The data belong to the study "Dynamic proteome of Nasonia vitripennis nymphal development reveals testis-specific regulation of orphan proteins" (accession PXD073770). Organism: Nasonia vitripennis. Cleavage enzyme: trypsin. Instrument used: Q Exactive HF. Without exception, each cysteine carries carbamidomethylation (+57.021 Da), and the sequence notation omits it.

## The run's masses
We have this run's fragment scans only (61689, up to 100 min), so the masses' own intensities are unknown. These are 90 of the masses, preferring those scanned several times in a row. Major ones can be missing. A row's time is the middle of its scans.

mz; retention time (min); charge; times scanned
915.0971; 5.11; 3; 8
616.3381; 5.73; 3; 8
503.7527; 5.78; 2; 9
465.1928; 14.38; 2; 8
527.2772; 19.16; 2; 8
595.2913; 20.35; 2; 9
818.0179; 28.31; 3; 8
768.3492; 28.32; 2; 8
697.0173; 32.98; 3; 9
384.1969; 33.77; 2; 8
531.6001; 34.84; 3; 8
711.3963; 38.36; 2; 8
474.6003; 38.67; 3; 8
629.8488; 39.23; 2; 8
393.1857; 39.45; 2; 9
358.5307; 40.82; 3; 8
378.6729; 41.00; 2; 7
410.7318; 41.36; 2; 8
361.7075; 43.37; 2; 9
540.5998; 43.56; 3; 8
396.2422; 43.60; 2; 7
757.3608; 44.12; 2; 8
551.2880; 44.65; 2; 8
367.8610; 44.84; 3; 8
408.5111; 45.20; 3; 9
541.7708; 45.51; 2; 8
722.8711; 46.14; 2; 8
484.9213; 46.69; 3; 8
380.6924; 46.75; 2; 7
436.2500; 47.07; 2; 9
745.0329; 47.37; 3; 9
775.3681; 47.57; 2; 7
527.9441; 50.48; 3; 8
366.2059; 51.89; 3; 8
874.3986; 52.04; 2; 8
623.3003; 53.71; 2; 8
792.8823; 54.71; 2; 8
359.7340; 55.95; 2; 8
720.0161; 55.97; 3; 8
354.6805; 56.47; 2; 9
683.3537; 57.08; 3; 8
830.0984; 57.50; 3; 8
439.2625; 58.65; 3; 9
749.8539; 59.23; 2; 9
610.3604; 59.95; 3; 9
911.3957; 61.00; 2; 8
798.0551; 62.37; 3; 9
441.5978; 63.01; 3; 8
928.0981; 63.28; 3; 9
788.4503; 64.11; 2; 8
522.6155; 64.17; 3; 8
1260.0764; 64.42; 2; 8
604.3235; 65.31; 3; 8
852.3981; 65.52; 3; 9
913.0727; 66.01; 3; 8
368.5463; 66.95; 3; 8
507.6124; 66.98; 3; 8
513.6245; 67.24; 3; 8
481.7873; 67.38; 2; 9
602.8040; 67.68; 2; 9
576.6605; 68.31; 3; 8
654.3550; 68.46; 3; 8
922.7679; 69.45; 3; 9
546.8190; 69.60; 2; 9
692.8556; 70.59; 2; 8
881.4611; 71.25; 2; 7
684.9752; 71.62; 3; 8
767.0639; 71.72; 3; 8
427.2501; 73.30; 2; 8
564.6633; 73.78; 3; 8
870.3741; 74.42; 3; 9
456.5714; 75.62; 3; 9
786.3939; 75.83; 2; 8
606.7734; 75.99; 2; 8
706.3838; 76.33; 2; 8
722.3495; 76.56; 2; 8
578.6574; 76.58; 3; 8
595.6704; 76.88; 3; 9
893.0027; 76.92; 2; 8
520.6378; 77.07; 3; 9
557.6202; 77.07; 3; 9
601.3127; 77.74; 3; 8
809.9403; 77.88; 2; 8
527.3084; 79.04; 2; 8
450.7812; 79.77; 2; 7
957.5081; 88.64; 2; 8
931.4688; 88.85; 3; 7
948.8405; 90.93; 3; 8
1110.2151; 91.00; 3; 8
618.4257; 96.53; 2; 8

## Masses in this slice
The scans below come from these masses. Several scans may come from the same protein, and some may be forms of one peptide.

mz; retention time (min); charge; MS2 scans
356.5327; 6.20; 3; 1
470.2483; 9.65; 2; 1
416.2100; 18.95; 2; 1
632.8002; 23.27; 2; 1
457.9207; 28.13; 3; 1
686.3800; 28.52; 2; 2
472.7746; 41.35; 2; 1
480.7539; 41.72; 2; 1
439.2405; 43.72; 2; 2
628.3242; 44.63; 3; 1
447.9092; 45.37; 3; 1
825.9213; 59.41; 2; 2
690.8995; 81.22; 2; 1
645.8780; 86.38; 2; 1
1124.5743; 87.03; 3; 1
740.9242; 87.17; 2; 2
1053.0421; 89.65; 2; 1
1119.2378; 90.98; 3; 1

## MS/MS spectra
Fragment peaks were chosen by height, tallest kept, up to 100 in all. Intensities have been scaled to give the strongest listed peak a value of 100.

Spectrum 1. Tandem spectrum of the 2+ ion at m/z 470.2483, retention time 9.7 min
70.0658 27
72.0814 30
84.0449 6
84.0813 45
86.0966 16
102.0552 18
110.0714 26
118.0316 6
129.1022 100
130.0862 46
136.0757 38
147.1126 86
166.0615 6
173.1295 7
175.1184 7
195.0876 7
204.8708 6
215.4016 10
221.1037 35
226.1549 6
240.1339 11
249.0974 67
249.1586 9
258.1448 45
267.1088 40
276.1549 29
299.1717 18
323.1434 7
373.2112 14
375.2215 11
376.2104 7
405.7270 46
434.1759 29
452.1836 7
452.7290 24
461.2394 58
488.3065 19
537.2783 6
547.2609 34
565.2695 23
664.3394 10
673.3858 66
Candidate sequences:
* EHGQLVEK (prob. 99%)
Annotation:
  72.08 imm. V
  84.04 imm. E-H2O
  84.08 imm. K-NH3
  86.10 imm. L/I
  102.06 a1
  110.07 imm. H
  129.10 y1-H2O
  130.09 y1-NH3
  147.11 y1
  195.09 HG internal
  249.10 b2-H2O
  258.14 y2-H2O
  267.11 b2
  276.15 y2
  299.17 GQL internal
  323.14 HGQ internal
  375.22 y3
  405.73 y7++
  434.18 b4-H2O
  452.18 b4
  461.24 prec-H2O++
  488.31 y4
  537.28 a5
  547.26 b5-H2O
  565.27 b5
  664.34 b6
  673.39 y6

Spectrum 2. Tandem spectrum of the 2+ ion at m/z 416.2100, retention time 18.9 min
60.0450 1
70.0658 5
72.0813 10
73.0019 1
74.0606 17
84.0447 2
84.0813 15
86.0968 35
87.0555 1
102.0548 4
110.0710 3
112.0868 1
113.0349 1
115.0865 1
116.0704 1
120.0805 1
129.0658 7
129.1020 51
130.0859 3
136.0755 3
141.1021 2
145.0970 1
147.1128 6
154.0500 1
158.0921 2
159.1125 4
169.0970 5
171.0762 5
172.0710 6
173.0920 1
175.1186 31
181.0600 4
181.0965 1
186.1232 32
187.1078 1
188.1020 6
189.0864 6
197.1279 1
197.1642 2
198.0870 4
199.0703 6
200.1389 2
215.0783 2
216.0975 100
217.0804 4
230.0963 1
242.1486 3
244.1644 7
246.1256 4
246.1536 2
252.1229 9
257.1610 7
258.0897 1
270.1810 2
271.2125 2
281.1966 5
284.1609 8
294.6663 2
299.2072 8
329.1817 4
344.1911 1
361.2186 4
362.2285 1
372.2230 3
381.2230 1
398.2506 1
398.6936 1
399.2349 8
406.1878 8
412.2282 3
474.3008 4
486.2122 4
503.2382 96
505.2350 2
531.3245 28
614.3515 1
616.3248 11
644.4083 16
Candidate sequences:
* TNIPCAR (prob. 99%)
Annotation:
  70.07 imm. P
  74.06 a1
  86.10 imm. L/I
  87.06 imm. N
  112.09 imm. R-NH3
  158.09 y1-NH3
  175.12 y1
  188.10 a2
  198.09 b2-H2O
  199.07 b2-NH3
  216.10 b2
  230.10 PC-CO internal
  246.15 y2
  252.12 y4++
  258.09 PC internal
  329.18 b3
  406.19 y3
  486.21 y4-NH3
  503.24 y4
  616.32 y5
Looks chimeric with: GKIGIVSR/2 at m/z 415.27, with b2 186.12, b3 299.21, y3 361.22, y4 474.30, y5 531.32, y6 644.41

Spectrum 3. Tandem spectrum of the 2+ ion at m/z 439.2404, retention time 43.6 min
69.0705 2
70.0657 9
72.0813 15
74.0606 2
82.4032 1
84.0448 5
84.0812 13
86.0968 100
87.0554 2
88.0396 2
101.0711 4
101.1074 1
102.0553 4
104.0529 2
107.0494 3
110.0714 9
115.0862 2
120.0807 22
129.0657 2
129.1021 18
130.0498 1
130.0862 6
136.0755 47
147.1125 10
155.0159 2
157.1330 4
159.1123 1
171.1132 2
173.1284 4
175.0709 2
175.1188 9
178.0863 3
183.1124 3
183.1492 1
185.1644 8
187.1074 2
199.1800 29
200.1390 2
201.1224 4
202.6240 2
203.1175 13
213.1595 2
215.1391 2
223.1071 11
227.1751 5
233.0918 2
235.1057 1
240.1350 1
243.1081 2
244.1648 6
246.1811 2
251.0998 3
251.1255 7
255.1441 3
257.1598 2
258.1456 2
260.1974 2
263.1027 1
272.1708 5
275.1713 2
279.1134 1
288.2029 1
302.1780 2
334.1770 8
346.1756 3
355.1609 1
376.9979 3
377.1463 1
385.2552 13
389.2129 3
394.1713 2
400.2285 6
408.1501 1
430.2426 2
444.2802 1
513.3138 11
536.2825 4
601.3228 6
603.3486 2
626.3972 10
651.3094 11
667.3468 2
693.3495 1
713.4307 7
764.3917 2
Candidate sequences:
* LLDFNQK (prob. 90%)
Annotation:
  84.04 imm. Q-NH3
  84.08 imm. K-NH3
  86.10 imm. L/I
  87.06 imm. N
  88.04 imm. D
  101.07 imm. Q
  101.11 imm. K
  120.08 imm. F
  129.10 y1-H2O
  130.09 y1-NH3
  147.11 y1
  199.18 a2
  227.18 b2
  257.16 y2-H2O
  258.15 y2-NH3
  275.17 y2
  377.15 DFN internal
  389.21 y3
  536.28 y4
  651.31 y5
  764.39 y6

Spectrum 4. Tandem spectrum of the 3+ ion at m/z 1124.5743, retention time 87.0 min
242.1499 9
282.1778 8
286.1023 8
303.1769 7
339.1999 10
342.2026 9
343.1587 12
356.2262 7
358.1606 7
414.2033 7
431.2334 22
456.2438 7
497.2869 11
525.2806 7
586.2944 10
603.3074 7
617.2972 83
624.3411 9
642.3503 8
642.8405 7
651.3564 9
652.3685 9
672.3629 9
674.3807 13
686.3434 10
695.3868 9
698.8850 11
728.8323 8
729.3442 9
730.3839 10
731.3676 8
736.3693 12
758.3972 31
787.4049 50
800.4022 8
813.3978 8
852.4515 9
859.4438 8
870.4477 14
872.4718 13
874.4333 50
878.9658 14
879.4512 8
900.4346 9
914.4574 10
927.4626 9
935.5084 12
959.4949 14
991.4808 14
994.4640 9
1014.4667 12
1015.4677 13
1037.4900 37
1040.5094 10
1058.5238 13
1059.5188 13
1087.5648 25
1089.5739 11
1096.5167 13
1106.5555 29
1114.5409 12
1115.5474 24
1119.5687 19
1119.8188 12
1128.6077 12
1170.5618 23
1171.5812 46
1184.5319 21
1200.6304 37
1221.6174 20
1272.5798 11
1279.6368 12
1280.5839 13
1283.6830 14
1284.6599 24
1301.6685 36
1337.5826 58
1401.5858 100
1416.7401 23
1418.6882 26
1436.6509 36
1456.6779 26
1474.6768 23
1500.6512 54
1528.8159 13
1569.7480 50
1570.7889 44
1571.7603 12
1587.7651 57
Candidate sequences:
* LLDFNQKLDITLLDNIVGCM[Oxidation]YSGIGEQQR isolated at M+2 (prob. 98%)
Annotation:
  303.18 y2
  342.20 b3
  343.16 LDN internal
  414.20 y3-NH3
  431.23 y3
  456.24 LLDN internal
  586.29 b5-NH3
  603.31 b5
  617.30 y5
  642.35 b11-H2O++
  642.84 b11-NH3++
  651.36 b11++
  698.89 b12-H2O++
  730.38 y6
  731.37 b6
  787.40 y7
  870.45 b15-NH3++
  874.43 y8
  878.97 b15++
  935.51 b16++
  1037.49 y9
  1087.56 b9
  1184.53 y10
  1283.68 b11-H2O
  1284.66 b11-NH3
  1337.58 y12-CH4SO
  1401.59 y12
  1436.65 y13-CH4SO
  1500.65 y13

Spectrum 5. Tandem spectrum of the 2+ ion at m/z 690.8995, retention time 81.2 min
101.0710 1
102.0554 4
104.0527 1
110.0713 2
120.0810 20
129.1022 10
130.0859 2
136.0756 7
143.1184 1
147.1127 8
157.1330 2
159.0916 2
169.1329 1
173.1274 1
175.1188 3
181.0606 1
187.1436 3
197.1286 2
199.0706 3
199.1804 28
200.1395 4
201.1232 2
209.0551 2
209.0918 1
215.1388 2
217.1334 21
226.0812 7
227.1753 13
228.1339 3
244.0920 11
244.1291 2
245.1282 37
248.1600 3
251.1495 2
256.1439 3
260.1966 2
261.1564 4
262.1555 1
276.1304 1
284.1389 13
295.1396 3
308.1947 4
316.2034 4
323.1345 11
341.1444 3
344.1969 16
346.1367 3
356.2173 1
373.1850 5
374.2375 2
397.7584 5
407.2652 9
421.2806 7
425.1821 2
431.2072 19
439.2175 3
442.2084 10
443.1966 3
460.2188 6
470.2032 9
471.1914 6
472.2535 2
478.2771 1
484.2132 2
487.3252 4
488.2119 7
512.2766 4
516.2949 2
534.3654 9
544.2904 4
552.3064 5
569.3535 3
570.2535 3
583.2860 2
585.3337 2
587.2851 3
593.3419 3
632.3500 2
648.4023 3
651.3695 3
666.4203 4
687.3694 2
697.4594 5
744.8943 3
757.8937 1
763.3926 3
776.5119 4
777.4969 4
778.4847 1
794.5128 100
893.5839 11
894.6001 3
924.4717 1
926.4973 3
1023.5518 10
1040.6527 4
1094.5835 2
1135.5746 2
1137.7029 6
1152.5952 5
Candidate sequences:
* ENPFVPPILINK (prob. 99%)
Annotation:
  102.06 a1
  120.08 imm. F
  129.10 y1-H2O
  130.09 y1-NH3
  147.11 y1
  169.13 VP-CO internal
  197.13 VP internal
  200.14 IN-CO internal
  217.13 PF-CO internal
  226.08 b2-H2O
  228.13 IN internal
  244.09 b2
  244.13 y2-NH3
  245.13 PF internal
  261.16 y2
  308.19 PPI internal
  323.13 b3-H2O
  341.14 b3
  344.20 PFV internal
  374.24 y3
  397.76 y7++
  407.27 VPPI internal
  421.28 PPIL internal
  460.22 a4
  470.20 b4-H2O
  471.19 b4-NH3
  487.33 y4
  488.21 b4
  534.37 PPILI internal
  569.35 y10++
  570.25 b5-NH3
  587.29 b5
  697.46 y6
  777.50 y7-NH3
  794.51 y7
  893.58 y8
  1040.65 y9
  1137.70 y10
Looks chimeric with: LIEPFQVLYEK/2 at m/z 689.88, with b2 227.18, b3 356.22, y3 439.22, y4 552.31, y5 651.37, y7 926.50, y8 1023.55, y9 1152.60

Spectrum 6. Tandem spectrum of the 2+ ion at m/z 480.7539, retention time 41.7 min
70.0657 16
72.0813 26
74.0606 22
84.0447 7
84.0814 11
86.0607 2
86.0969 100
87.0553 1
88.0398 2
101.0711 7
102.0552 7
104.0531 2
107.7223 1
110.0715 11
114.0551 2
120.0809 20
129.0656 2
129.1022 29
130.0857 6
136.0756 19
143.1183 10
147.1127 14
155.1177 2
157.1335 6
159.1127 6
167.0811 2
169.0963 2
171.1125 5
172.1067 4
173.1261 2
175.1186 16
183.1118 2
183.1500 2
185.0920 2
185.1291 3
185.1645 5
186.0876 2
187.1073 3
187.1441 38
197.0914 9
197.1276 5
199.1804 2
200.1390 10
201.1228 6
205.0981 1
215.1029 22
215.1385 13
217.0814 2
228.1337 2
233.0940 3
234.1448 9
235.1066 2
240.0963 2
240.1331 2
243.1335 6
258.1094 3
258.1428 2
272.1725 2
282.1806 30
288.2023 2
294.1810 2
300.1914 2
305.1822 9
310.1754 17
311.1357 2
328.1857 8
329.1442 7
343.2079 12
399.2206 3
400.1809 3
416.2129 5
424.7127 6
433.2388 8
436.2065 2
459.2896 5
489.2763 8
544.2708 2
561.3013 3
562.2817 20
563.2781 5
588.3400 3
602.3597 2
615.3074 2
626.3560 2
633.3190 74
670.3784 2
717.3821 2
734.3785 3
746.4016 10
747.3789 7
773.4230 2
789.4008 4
Candidate sequences:
* [Acetyl]-ATLAEQASK (prob. 99%)
Annotation:
  74.06 imm. T
  84.04 imm. E-H2O
  84.08 imm. K-NH3
  86.06 a1
  86.10 imm. L/I
  101.07 imm. Q
  102.06 imm. E
  114.06 b1
  129.10 y1-H2O
  130.09 y1-NH3
  147.11 y1
  157.13 LA-CO internal
  185.13 LA internal
  187.11 a2
  187.14 TL-CO internal
  197.09 b2-H2O
  197.13 TL-H2O internal
  215.10 b2
  215.14 TL internal
  234.14 y2
  240.10 EQ-H2O internal
  258.11 EQ internal
  300.19 a3
  305.18 y3
  310.18 b3-H2O
  311.14 AEQ-H2O internal
  328.19 b3
  329.14 AEQ internal
  399.22 b4
  400.18 AEQA internal
  416.21 y4-NH3
  433.24 y4
  544.27 y5-H2O
  562.28 y5
  615.31 y6-H2O
  633.32 y6
  746.40 y7

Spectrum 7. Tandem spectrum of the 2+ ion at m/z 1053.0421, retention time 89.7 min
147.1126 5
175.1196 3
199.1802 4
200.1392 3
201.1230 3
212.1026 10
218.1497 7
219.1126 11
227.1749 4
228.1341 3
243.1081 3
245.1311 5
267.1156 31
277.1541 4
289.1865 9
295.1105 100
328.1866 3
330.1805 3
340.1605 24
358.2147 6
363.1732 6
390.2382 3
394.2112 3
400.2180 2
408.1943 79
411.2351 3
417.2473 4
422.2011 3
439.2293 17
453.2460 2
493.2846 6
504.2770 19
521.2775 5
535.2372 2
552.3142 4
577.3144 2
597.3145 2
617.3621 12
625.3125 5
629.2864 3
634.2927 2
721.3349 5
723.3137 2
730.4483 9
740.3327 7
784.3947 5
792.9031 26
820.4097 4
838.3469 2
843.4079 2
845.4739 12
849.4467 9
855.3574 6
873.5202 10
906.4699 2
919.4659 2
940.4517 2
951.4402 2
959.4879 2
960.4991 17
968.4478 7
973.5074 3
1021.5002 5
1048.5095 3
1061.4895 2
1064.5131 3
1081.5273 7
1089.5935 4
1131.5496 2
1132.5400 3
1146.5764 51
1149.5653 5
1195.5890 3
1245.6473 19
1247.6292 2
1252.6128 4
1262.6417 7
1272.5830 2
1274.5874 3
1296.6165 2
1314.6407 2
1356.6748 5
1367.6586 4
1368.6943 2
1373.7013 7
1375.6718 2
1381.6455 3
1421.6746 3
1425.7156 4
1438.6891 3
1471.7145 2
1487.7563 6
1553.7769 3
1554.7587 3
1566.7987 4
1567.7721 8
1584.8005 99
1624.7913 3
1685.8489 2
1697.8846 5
Candidate sequences:
* YMLLPNQVWDDIISQAAK (prob. 99%)
Annotation:
  147.11 y1
  199.18 LL-CO internal
  200.14 y2-H2O
  201.12 y2-NH3
  212.10 PN internal
  218.15 y2
  227.17 LL internal
  228.13 QV internal
  243.11 NQ internal
  245.13 ML internal
  267.12 a2
  289.19 y3
  295.11 b2
  340.16 PNQ internal
  358.21 MLL internal
  400.22 y4-NH3
  408.19 b3
  417.25 y4
  439.23 PNQV internal
  453.25 LPNQ internal
  493.28 a4
  504.28 y5
  521.28 b4
  617.36 y6
  625.31 PNQVW internal
  730.45 y7
  740.33 PNQVWD internal
  784.39 y14-NH3++
  792.90 y14++
  843.41 b7-NH3
  845.47 y8
  849.45 y15++
  960.50 y9
  1146.58 y10
  1245.65 y11
  1356.67 y12-NH3
  1373.70 y12
  1487.76 y13
  1566.80 y14-H2O
  1567.77 y14-NH3
  1584.80 y14
  1697.88 y15

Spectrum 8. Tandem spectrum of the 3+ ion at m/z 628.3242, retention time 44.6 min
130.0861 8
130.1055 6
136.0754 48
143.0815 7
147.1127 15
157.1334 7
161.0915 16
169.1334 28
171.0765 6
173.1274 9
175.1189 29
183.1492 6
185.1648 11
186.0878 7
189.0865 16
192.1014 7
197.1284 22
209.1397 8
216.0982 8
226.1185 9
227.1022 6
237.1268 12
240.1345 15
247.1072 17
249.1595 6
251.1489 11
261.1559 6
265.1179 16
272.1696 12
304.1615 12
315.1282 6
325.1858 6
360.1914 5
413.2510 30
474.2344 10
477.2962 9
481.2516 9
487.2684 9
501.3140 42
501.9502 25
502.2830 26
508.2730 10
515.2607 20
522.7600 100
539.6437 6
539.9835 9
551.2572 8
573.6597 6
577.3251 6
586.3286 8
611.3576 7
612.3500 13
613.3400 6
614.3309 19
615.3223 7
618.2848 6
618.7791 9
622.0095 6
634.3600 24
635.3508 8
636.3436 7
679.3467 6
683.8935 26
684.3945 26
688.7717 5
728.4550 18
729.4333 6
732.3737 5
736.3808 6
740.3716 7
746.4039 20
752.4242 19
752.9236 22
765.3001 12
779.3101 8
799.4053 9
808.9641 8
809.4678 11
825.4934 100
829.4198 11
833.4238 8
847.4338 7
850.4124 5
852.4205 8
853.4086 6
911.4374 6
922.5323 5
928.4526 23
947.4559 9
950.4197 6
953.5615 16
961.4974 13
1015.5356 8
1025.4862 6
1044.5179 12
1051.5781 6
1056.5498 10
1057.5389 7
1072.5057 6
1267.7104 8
Candidate sequences:
* TSSDPETLEASKVYLNK isolated at M+1 (prob. 75%)
* none of these (prob. 25%)
Annotation:
  130.09 y1-NH3
  136.08 imm. Y
  147.11 y1
  161.09 a2
  171.08 b2-H2O
  189.09 b2
  261.16 y2
  746.40 y13++
  847.43 y15++
  922.53 y8
  1051.58 y9

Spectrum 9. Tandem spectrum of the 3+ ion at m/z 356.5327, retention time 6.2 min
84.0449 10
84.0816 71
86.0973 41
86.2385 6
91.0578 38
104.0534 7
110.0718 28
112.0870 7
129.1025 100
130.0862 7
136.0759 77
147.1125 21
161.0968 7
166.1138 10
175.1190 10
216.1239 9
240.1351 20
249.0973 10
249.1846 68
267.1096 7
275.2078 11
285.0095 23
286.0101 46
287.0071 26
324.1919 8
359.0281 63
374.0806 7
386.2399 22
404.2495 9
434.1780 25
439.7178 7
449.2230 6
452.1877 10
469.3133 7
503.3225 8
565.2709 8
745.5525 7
Compared with scan 1, this peptide measures about 128.09 Da heavier. The peaks in common include scan 1's b2, b4, b5 and y1. Moved by the same mass: that scan's y2 to 404.25 (y3 here), y3 to 503.32 (y4 here).
Candidate sequences:
* EHGQLVEKK (prob. 99%)
Annotation:
  84.04 imm. E-H2O
  84.08 imm. K-NH3
  86.10 imm. L/I
  110.07 imm. H
  129.10 y1-H2O
  130.09 y1-NH3
  147.11 y1
  249.10 b2-H2O
  267.11 b2
  275.21 y2
  386.24 y3-H2O
  404.25 y3
  434.18 b4-H2O
  452.19 b4
  503.32 y4
  565.27 b5

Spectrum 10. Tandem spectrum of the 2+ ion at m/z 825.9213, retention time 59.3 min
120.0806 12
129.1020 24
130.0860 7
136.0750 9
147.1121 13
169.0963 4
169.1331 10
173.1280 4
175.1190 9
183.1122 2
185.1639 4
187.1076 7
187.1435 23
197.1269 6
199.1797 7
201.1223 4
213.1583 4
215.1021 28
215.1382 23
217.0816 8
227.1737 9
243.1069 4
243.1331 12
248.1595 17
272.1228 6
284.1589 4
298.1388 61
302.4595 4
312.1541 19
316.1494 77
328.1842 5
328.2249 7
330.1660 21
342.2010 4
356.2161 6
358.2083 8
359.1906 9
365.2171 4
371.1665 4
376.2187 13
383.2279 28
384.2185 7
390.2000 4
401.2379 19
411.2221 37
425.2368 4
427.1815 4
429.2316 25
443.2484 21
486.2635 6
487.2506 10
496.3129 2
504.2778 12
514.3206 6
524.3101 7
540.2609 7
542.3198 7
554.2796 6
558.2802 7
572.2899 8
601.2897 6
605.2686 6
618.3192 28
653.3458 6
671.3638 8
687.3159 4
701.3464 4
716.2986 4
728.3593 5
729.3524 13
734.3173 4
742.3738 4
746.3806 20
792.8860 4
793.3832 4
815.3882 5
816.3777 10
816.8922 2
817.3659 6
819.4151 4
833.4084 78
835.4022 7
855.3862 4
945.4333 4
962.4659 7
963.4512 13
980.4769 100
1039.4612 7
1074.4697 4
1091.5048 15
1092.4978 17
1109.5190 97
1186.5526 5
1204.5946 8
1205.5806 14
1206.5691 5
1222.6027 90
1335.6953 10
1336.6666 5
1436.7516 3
Candidate sequences:
* VDTILEFSQNQQTK (prob. 99%)
Annotation:
  120.08 imm. F
  129.10 y1-H2O
  130.09 y1-NH3
  147.11 y1
  187.11 a2
  187.14 TI-CO internal
  197.13 TI-H2O internal
  199.18 IL-CO internal
  215.10 b2
  215.14 TI internal
  217.08 DT internal
  227.17 IL internal
  243.11 QN internal
  243.13 LE internal
  248.16 y2
  298.14 b3-H2O
  312.15 DTI-H2O internal
  316.15 b3
  328.22 TIL internal
  330.17 DTI internal
  356.22 ILE internal
  358.21 y3-H2O
  359.19 y3-NH3
  371.17 QNQ internal
  376.22 y3
  390.20 LEF internal
  401.24 a4
  411.22 b4-H2O
  429.23 b4
  443.25 DTIL internal
  486.26 y4-H2O
  487.25 y4-NH3
  504.28 y4
  514.32 a5
  524.31 b5-H2O
  542.32 b5
  601.29 y5-NH3
  618.32 y5
  653.35 b6-H2O
  671.36 b6
  728.36 y6-H2O
  729.35 y6-NH3
  746.38 y6
  816.38 y7-NH3
  833.41 y7
  962.47 y8-H2O
  963.45 y8-NH3
  980.48 y8
  1091.50 y9-H2O
  1092.50 y9-NH3
  1109.52 y9
  1204.59 y10-H2O
  1205.58 y10-NH3
  1222.60 y10
  1335.70 y11

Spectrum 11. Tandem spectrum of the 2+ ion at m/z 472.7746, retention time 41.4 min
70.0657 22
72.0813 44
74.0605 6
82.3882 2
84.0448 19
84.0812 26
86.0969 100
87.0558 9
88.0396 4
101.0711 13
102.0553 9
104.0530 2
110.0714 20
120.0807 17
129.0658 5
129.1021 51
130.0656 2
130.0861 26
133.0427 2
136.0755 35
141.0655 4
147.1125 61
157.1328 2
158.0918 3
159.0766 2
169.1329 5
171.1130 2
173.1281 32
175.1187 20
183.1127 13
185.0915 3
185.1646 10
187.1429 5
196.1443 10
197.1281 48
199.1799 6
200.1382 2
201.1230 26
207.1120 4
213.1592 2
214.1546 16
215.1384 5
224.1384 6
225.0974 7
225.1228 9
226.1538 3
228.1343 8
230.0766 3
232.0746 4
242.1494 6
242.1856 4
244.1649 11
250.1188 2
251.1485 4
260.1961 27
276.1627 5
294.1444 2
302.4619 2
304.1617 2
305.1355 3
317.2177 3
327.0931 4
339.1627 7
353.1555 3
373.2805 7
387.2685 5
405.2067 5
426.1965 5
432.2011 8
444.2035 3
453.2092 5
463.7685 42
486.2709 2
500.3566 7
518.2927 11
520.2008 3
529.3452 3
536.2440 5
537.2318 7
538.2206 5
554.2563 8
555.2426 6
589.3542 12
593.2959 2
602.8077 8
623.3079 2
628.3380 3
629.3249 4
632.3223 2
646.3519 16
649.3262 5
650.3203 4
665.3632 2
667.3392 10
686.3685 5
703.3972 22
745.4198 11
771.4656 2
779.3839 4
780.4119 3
Candidate sequences:
* QLNDTLLK (prob. 99%)
Annotation:
  74.06 imm. T
  84.04 imm. Q-NH3
  84.08 imm. K-NH3
  86.10 imm. L/I
  87.06 imm. N
  88.04 imm. D
  101.07 a1
  129.10 y1-H2O
  130.09 y1-NH3
  147.11 y1
  214.15 a2
  224.14 b2-H2O
  225.12 b2-NH3
  242.15 b2
  242.19 y2-H2O
  260.20 y2
  339.16 b3-NH3
  373.28 y3
  453.21 b4-H2O
  463.77 prec-H2O++
  554.26 b5-H2O
  555.24 b5-NH3
  589.35 y5
  667.34 b6-H2O
  686.37 y6-NH3
  703.40 y6

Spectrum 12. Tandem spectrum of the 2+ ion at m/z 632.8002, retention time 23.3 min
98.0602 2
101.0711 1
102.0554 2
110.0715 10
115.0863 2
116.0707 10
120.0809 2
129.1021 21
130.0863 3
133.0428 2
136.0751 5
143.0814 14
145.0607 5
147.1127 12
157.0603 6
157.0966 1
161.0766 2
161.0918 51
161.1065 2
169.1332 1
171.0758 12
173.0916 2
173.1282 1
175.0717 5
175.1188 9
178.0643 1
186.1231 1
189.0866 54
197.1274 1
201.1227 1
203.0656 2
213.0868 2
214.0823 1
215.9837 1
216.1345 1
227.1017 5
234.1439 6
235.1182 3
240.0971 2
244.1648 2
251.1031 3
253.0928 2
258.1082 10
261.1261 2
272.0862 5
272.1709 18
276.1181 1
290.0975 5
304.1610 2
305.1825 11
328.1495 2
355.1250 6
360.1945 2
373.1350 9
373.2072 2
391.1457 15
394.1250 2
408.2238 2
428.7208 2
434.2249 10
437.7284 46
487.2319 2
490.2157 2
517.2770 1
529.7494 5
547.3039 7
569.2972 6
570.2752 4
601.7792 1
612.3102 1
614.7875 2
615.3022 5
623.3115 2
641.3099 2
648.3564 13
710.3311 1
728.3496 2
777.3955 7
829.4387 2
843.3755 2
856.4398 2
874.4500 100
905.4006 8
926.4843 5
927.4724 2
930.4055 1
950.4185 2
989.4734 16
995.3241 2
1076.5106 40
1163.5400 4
Candidate sequences:
* TSSDPETLEASK (prob. 99%)
Annotation:
  102.06 imm. E
  129.10 y1-H2O
  130.09 y1-NH3
  147.11 y1
  157.06 SS-H2O internal
  161.09 a2
  171.08 b2-H2O
  175.07 SS internal
  189.09 b2
  203.07 SD internal
  213.09 DP internal
  216.13 y2-H2O
  227.10 PE internal
  234.14 y2
  258.11 b3-H2O
  272.09 SSD-H2O internal
  276.12 b3
  290.10 SSD internal
  305.18 y3
  328.15 PET internal
  373.14 b4-H2O
  391.15 b4
  428.72 y8-H2O++
  434.22 y4
  437.73 y8++
  529.75 y10-H2O++
  547.30 y5
  570.28 PETLE internal
  641.31 PETLEA internal
  648.36 y6
  777.40 y7
  856.44 y8-H2O
  874.45 y8
  989.47 y9
  1076.51 y10
  1163.54 y11

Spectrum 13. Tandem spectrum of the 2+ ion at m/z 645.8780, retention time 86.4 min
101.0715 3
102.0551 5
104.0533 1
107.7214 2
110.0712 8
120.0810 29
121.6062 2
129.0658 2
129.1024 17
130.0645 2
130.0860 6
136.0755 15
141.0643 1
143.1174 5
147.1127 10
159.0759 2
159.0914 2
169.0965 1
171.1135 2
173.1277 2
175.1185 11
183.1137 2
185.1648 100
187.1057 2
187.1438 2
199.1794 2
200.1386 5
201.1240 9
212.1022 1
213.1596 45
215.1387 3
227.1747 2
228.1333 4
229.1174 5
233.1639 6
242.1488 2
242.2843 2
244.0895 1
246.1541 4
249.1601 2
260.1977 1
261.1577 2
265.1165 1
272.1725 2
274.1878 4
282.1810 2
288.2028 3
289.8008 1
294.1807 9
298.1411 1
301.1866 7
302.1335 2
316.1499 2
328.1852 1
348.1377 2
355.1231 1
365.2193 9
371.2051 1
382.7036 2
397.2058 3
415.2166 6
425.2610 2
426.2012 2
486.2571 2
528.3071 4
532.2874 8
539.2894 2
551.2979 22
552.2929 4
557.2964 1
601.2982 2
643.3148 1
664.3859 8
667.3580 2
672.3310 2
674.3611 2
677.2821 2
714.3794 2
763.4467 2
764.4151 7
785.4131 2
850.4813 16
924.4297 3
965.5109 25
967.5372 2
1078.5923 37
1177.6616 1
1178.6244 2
Candidate sequences:
* LVLDSVIWAFK (prob. 99%)
Annotation:
  120.08 imm. F
  129.10 y1-H2O
  130.09 y1-NH3
  147.11 y1
  159.09 imm. W
  169.10 SV-H2O internal
  185.16 a2
  187.11 SV internal
  201.12 LD-CO internal
  213.16 b2
  229.12 LD internal
  294.18 y2
  298.14 LDS-H2O internal
  302.13 DSV internal
  316.15 LDS internal
  328.19 VLD internal
  365.22 y3
  371.21 IWA internal
  415.22 VLDS internal
  528.31 b5
  551.30 y4
  664.39 y5
  763.45 y6
  850.48 y7
  965.51 y8
  1078.59 y9
  1177.66 y10

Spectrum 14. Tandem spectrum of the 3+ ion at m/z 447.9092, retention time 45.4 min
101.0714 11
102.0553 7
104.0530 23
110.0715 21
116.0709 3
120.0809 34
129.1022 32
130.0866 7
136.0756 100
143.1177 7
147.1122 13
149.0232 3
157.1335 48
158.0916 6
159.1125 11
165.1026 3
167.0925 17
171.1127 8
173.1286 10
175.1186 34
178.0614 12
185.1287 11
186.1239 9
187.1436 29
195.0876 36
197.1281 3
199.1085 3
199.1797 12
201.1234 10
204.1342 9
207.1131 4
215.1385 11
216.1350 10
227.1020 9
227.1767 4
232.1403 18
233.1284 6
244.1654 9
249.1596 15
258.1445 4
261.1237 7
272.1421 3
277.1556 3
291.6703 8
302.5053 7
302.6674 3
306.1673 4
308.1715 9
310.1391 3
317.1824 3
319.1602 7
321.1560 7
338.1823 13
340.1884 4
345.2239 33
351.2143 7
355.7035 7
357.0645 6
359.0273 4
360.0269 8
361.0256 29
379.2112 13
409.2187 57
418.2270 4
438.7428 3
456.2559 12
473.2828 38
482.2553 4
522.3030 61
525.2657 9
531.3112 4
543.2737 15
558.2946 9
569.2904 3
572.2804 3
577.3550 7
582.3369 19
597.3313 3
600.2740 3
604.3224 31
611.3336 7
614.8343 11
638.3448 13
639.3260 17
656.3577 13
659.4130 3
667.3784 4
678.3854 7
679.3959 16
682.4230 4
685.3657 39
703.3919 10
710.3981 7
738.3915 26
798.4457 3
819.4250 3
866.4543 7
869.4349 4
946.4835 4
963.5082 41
Candidate sequences:
* ALGHPYVMQLGR (prob. 99%)
Annotation:
  101.07 imm. Q
  104.05 imm. M
  110.07 imm. H
  136.08 imm. Y
  157.13 a2
  158.09 y1-NH3
  175.12 y1
  185.13 b2
  232.14 y2
  302.67 y5++
  308.17 LGH internal
  345.22 y3
  351.21 a4
  379.21 b4
  456.26 y4-NH3
  473.28 y4
  482.26 y8++
  604.32 y5
  611.33 a6
  639.33 b6
  703.39 y6
  710.40 a7
  738.39 b7
  866.45 y7
  869.43 b8
  946.48 y8-NH3
  963.51 y8
Looks chimeric with: SKTPEIYLAYR/3 at m/z 447.58, with b2 216.14, b3 317.18, y2 338.18, y3 409.22, y4 522.30, b5 543.27, b6 656.36, y5 685.37, y6 798.45, b7 819.43

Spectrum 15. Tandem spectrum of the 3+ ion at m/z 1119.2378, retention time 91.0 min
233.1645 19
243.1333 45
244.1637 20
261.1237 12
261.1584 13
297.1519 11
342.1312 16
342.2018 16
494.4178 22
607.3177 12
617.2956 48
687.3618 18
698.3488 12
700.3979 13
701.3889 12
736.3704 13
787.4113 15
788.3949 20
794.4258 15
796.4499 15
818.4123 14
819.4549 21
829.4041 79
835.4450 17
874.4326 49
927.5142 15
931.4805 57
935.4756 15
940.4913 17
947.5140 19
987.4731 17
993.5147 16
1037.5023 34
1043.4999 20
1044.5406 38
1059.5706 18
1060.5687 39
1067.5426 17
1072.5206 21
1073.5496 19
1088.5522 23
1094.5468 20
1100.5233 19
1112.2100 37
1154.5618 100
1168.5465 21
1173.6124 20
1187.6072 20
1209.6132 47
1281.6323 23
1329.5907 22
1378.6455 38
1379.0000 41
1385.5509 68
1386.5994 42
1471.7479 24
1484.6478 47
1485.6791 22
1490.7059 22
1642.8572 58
Candidate sequences:
* LLDFNQKLDITLLDNIVGCMYSGIGEQQR isolated at M+2 (prob. 50%)
* LLDFN[Deamidated]QKLDITLLDNIVGCMYSGIGEQQR isolated at M+1 (prob. 30%)
* LLDFNQ[Deamidated]KLDITLLDNIVGCMYSGIGEQQR isolated at M+1 (prob. 5%)
* none of these (prob. 15%)
Annotation, assuming the first:
  342.20 b3
  617.30 y5
  787.41 y7
  874.43 y8
  1037.50 y9
  1168.55 y10
  1484.65 y13

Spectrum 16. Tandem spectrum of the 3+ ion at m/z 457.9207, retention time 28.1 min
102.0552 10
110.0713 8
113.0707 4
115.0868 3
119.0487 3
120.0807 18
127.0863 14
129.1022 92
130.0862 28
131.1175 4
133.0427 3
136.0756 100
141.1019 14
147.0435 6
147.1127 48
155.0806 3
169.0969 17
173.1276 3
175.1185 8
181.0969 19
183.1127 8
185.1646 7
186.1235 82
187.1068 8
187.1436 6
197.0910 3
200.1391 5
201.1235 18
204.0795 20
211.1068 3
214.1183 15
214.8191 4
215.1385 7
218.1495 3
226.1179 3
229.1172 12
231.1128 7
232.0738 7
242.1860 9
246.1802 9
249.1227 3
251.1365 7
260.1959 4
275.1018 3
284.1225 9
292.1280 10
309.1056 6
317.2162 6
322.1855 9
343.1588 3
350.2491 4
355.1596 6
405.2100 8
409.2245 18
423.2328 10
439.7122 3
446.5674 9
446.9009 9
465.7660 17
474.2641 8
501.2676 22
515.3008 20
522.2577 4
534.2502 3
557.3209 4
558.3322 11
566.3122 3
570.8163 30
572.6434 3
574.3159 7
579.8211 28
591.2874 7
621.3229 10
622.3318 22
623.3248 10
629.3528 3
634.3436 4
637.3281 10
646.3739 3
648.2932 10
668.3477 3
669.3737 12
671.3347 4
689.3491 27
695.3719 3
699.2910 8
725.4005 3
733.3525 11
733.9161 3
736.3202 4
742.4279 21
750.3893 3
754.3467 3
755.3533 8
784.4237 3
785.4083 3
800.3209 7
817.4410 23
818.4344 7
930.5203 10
Candidate sequences:
* NVEVLKDQEAVK (prob. 99%)
Annotation:
  102.06 imm. E
  129.10 y1-H2O
  130.09 y1-NH3
  147.11 y1
  186.12 a2
  197.09 b2-NH3
  214.12 b2
  246.18 y2
  317.22 y3
  343.16 b3
  409.22 y7++
  465.77 y8++
  515.30 y9++
  570.82 y10-H2O++
  574.32 y5
  579.82 y10++
  629.35 y11++
  671.33 y6-H2O
  689.35 y6
  817.44 y7
  930.52 y8

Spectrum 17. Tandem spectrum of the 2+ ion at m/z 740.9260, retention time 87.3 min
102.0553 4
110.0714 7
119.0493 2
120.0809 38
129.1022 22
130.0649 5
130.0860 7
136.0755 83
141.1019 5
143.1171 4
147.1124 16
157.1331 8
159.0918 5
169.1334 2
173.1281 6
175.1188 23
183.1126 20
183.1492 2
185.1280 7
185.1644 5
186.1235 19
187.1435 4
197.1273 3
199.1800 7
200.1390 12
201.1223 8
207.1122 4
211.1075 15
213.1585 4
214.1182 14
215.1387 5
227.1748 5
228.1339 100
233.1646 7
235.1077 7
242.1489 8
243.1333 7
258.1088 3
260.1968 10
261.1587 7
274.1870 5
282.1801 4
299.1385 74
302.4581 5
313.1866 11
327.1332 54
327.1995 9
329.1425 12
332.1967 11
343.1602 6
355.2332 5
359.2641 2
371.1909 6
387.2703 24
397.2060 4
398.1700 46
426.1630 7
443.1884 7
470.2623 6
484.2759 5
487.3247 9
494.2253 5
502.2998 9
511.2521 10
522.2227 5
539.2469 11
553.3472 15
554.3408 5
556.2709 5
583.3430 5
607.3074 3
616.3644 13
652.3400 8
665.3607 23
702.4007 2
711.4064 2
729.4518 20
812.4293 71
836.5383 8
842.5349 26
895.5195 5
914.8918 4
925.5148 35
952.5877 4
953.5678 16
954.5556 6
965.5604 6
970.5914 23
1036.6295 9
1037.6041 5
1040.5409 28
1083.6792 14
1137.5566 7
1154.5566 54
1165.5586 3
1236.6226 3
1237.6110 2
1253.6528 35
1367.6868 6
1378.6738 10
Candidate sequences:
* YYALQILEQVIK (prob. 99%)
Annotation:
  102.06 imm. E
  129.10 y1-H2O
  130.09 y1-NH3
  136.08 imm. Y
  147.11 y1
  260.20 y2
  299.14 a2
  313.19 ALQ internal
  327.13 b2
  355.23 LQI internal
  359.26 y3
  371.19 LEQ internal
  398.17 b3
  470.26 LEQV internal
  484.28 QILE internal
  487.32 y4
  511.25 b4
  616.36 y5
  729.45 y6
  842.53 y7
  952.59 y8-H2O
  953.57 y8-NH3
  970.59 y8
  1083.68 y9
Looks chimeric with: INVNDIFYDLVR/2 at m/z 740.89, with y1 175.12, b2 228.13, y2 274.19, b3 327.20, y3 387.27, y4 502.30, b5 556.27, y5 665.36, y6 812.43, y7 925.51, y8 1040.54, y10 1253.65, y11 1367.69

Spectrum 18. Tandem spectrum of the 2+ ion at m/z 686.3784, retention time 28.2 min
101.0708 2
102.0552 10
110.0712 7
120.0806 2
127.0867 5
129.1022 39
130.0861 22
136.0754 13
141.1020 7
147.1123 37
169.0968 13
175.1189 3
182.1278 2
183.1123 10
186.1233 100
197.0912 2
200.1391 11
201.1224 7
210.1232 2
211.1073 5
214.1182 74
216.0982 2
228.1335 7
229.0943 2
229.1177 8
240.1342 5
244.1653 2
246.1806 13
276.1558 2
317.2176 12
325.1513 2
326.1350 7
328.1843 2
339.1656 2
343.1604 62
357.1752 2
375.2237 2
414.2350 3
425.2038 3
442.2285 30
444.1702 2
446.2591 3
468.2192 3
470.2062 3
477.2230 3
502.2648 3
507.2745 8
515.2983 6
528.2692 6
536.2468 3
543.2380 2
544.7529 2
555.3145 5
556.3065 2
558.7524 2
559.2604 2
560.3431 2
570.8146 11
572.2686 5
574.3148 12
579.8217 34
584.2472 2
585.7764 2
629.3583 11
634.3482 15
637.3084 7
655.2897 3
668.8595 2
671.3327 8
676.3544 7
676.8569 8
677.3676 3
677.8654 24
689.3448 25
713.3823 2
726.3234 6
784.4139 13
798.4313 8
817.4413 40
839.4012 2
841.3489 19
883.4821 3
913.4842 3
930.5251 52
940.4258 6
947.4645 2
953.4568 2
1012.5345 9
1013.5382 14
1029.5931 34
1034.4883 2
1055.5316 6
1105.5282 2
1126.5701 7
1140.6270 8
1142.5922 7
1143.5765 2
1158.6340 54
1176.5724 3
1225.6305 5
The same neutral mass as scan 16, in a different charge state and at about the same time. Shared peaks include scan 16's y3, y5, y6, y7, y8, y9++, y10++ and y11++.
Candidate sequences:
* NVEVLKDQEAVK (prob. 99%)
Annotation:
  101.07 imm. Q
  102.06 imm. E
  129.10 y1-H2O
  130.09 y1-NH3
  147.11 y1
  186.12 a2
  197.09 b2-NH3
  201.12 VE-CO internal
  211.11 VE-H2O internal
  214.12 b2
  229.12 VE internal
  246.18 y2
  317.22 y3
  325.15 b3-H2O
  326.14 b3-NH3
  328.18 VEV internal
  343.16 b3
  414.24 a4
  425.20 b4-NH3
  442.23 b4
  444.17 DQEA internal
  446.26 y4
  515.30 y9++
  528.27 b9++
  555.31 b5
  556.31 y5-H2O
  570.81 y10-H2O++
  574.31 y5
  579.82 y10++
  629.36 y11++
  671.33 y6-H2O
  677.37 prec-H2O++
  677.87 prec-NH3++
  689.34 y6
  798.43 b7
  817.44 y7
  930.53 y8
  1029.59 y9
  1055.53 b9
  1126.57 b10
  1140.63 y10-H2O
  1158.63 y10
  1225.63 b11

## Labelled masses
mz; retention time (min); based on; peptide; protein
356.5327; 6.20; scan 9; EHGQLVEKK; Exportin-1 (A0A7M7HDB8)
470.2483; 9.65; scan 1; EHGQLVEK; Exportin-1 (A0A7M7HDB8)
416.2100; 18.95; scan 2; TNIPCAR; Exportin-1 (A0A7M7HDB8)
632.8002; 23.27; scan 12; TSSDPETLEASK; Exportin-1 (A0A7M7HDB8)
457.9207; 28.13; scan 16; NVEVLKDQEAVK; Exportin-1 (A0A7M7HDB8)
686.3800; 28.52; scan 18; NVEVLKDQEAVK; Exportin-1 (A0A7M7HDB8)
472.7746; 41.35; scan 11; QLNDTLLK; Exportin-1 (A0A7M7HDB8)
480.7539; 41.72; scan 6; [Acetyl]-ATLAEQASK; Exportin-1 (A0A7M7HDB8)
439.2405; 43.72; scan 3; LLDFNQK; Exportin-1 (A0A7M7HDB8)
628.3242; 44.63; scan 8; TSSDPETLEASKVYLNK isolated at M+1 (uncertain); Exportin-1 (A0A7M7HDB8), if the peptide is right
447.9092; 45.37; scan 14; ALGHPYVMQLGR; Exportin-1 (A0A7M7HDB8)
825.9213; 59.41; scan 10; VDTILEFSQNQQTK; Exportin-1 (A0A7M7HDB8)
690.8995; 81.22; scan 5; ENPFVPPILINK; Exportin-1 (A0A7M7HDB8)
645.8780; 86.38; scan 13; LVLDSVIWAFK; Exportin-1 (A0A7M7HDB8)
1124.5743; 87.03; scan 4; LLDFNQKLDITLLDNIVGCM[Oxidation]YSGIGEQQR isolated at M+2; Exportin-1 (A0A7M7HDB8)
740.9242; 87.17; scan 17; YYALQILEQVIK; Exportin-1 (A0A7M7HDB8)
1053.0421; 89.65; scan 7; YMLLPNQVWDDIISQAAK; Exportin-1 (A0A7M7HDB8)
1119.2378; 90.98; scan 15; LLDFNQKLDITLLDNIVGCMYSGIGEQQR isolated at M+2 (uncertain); Exportin-1 (A0A7M7HDB8)

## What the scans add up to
- Scans 1, 2, 3, 4, 5, 6, 7, 9, 10, 11, 12, 13, 14, 15, 16, 17 and 18: 15 peptides of Exportin-1 (100113768, A0A7M7HDB8). These scans cover residues 2-39, 58-83, 108-119, 327-343, 377-388, 647-676, 691-702, 781-787 and 864-874 of its 1060 residues. Scan 8 may belong here too.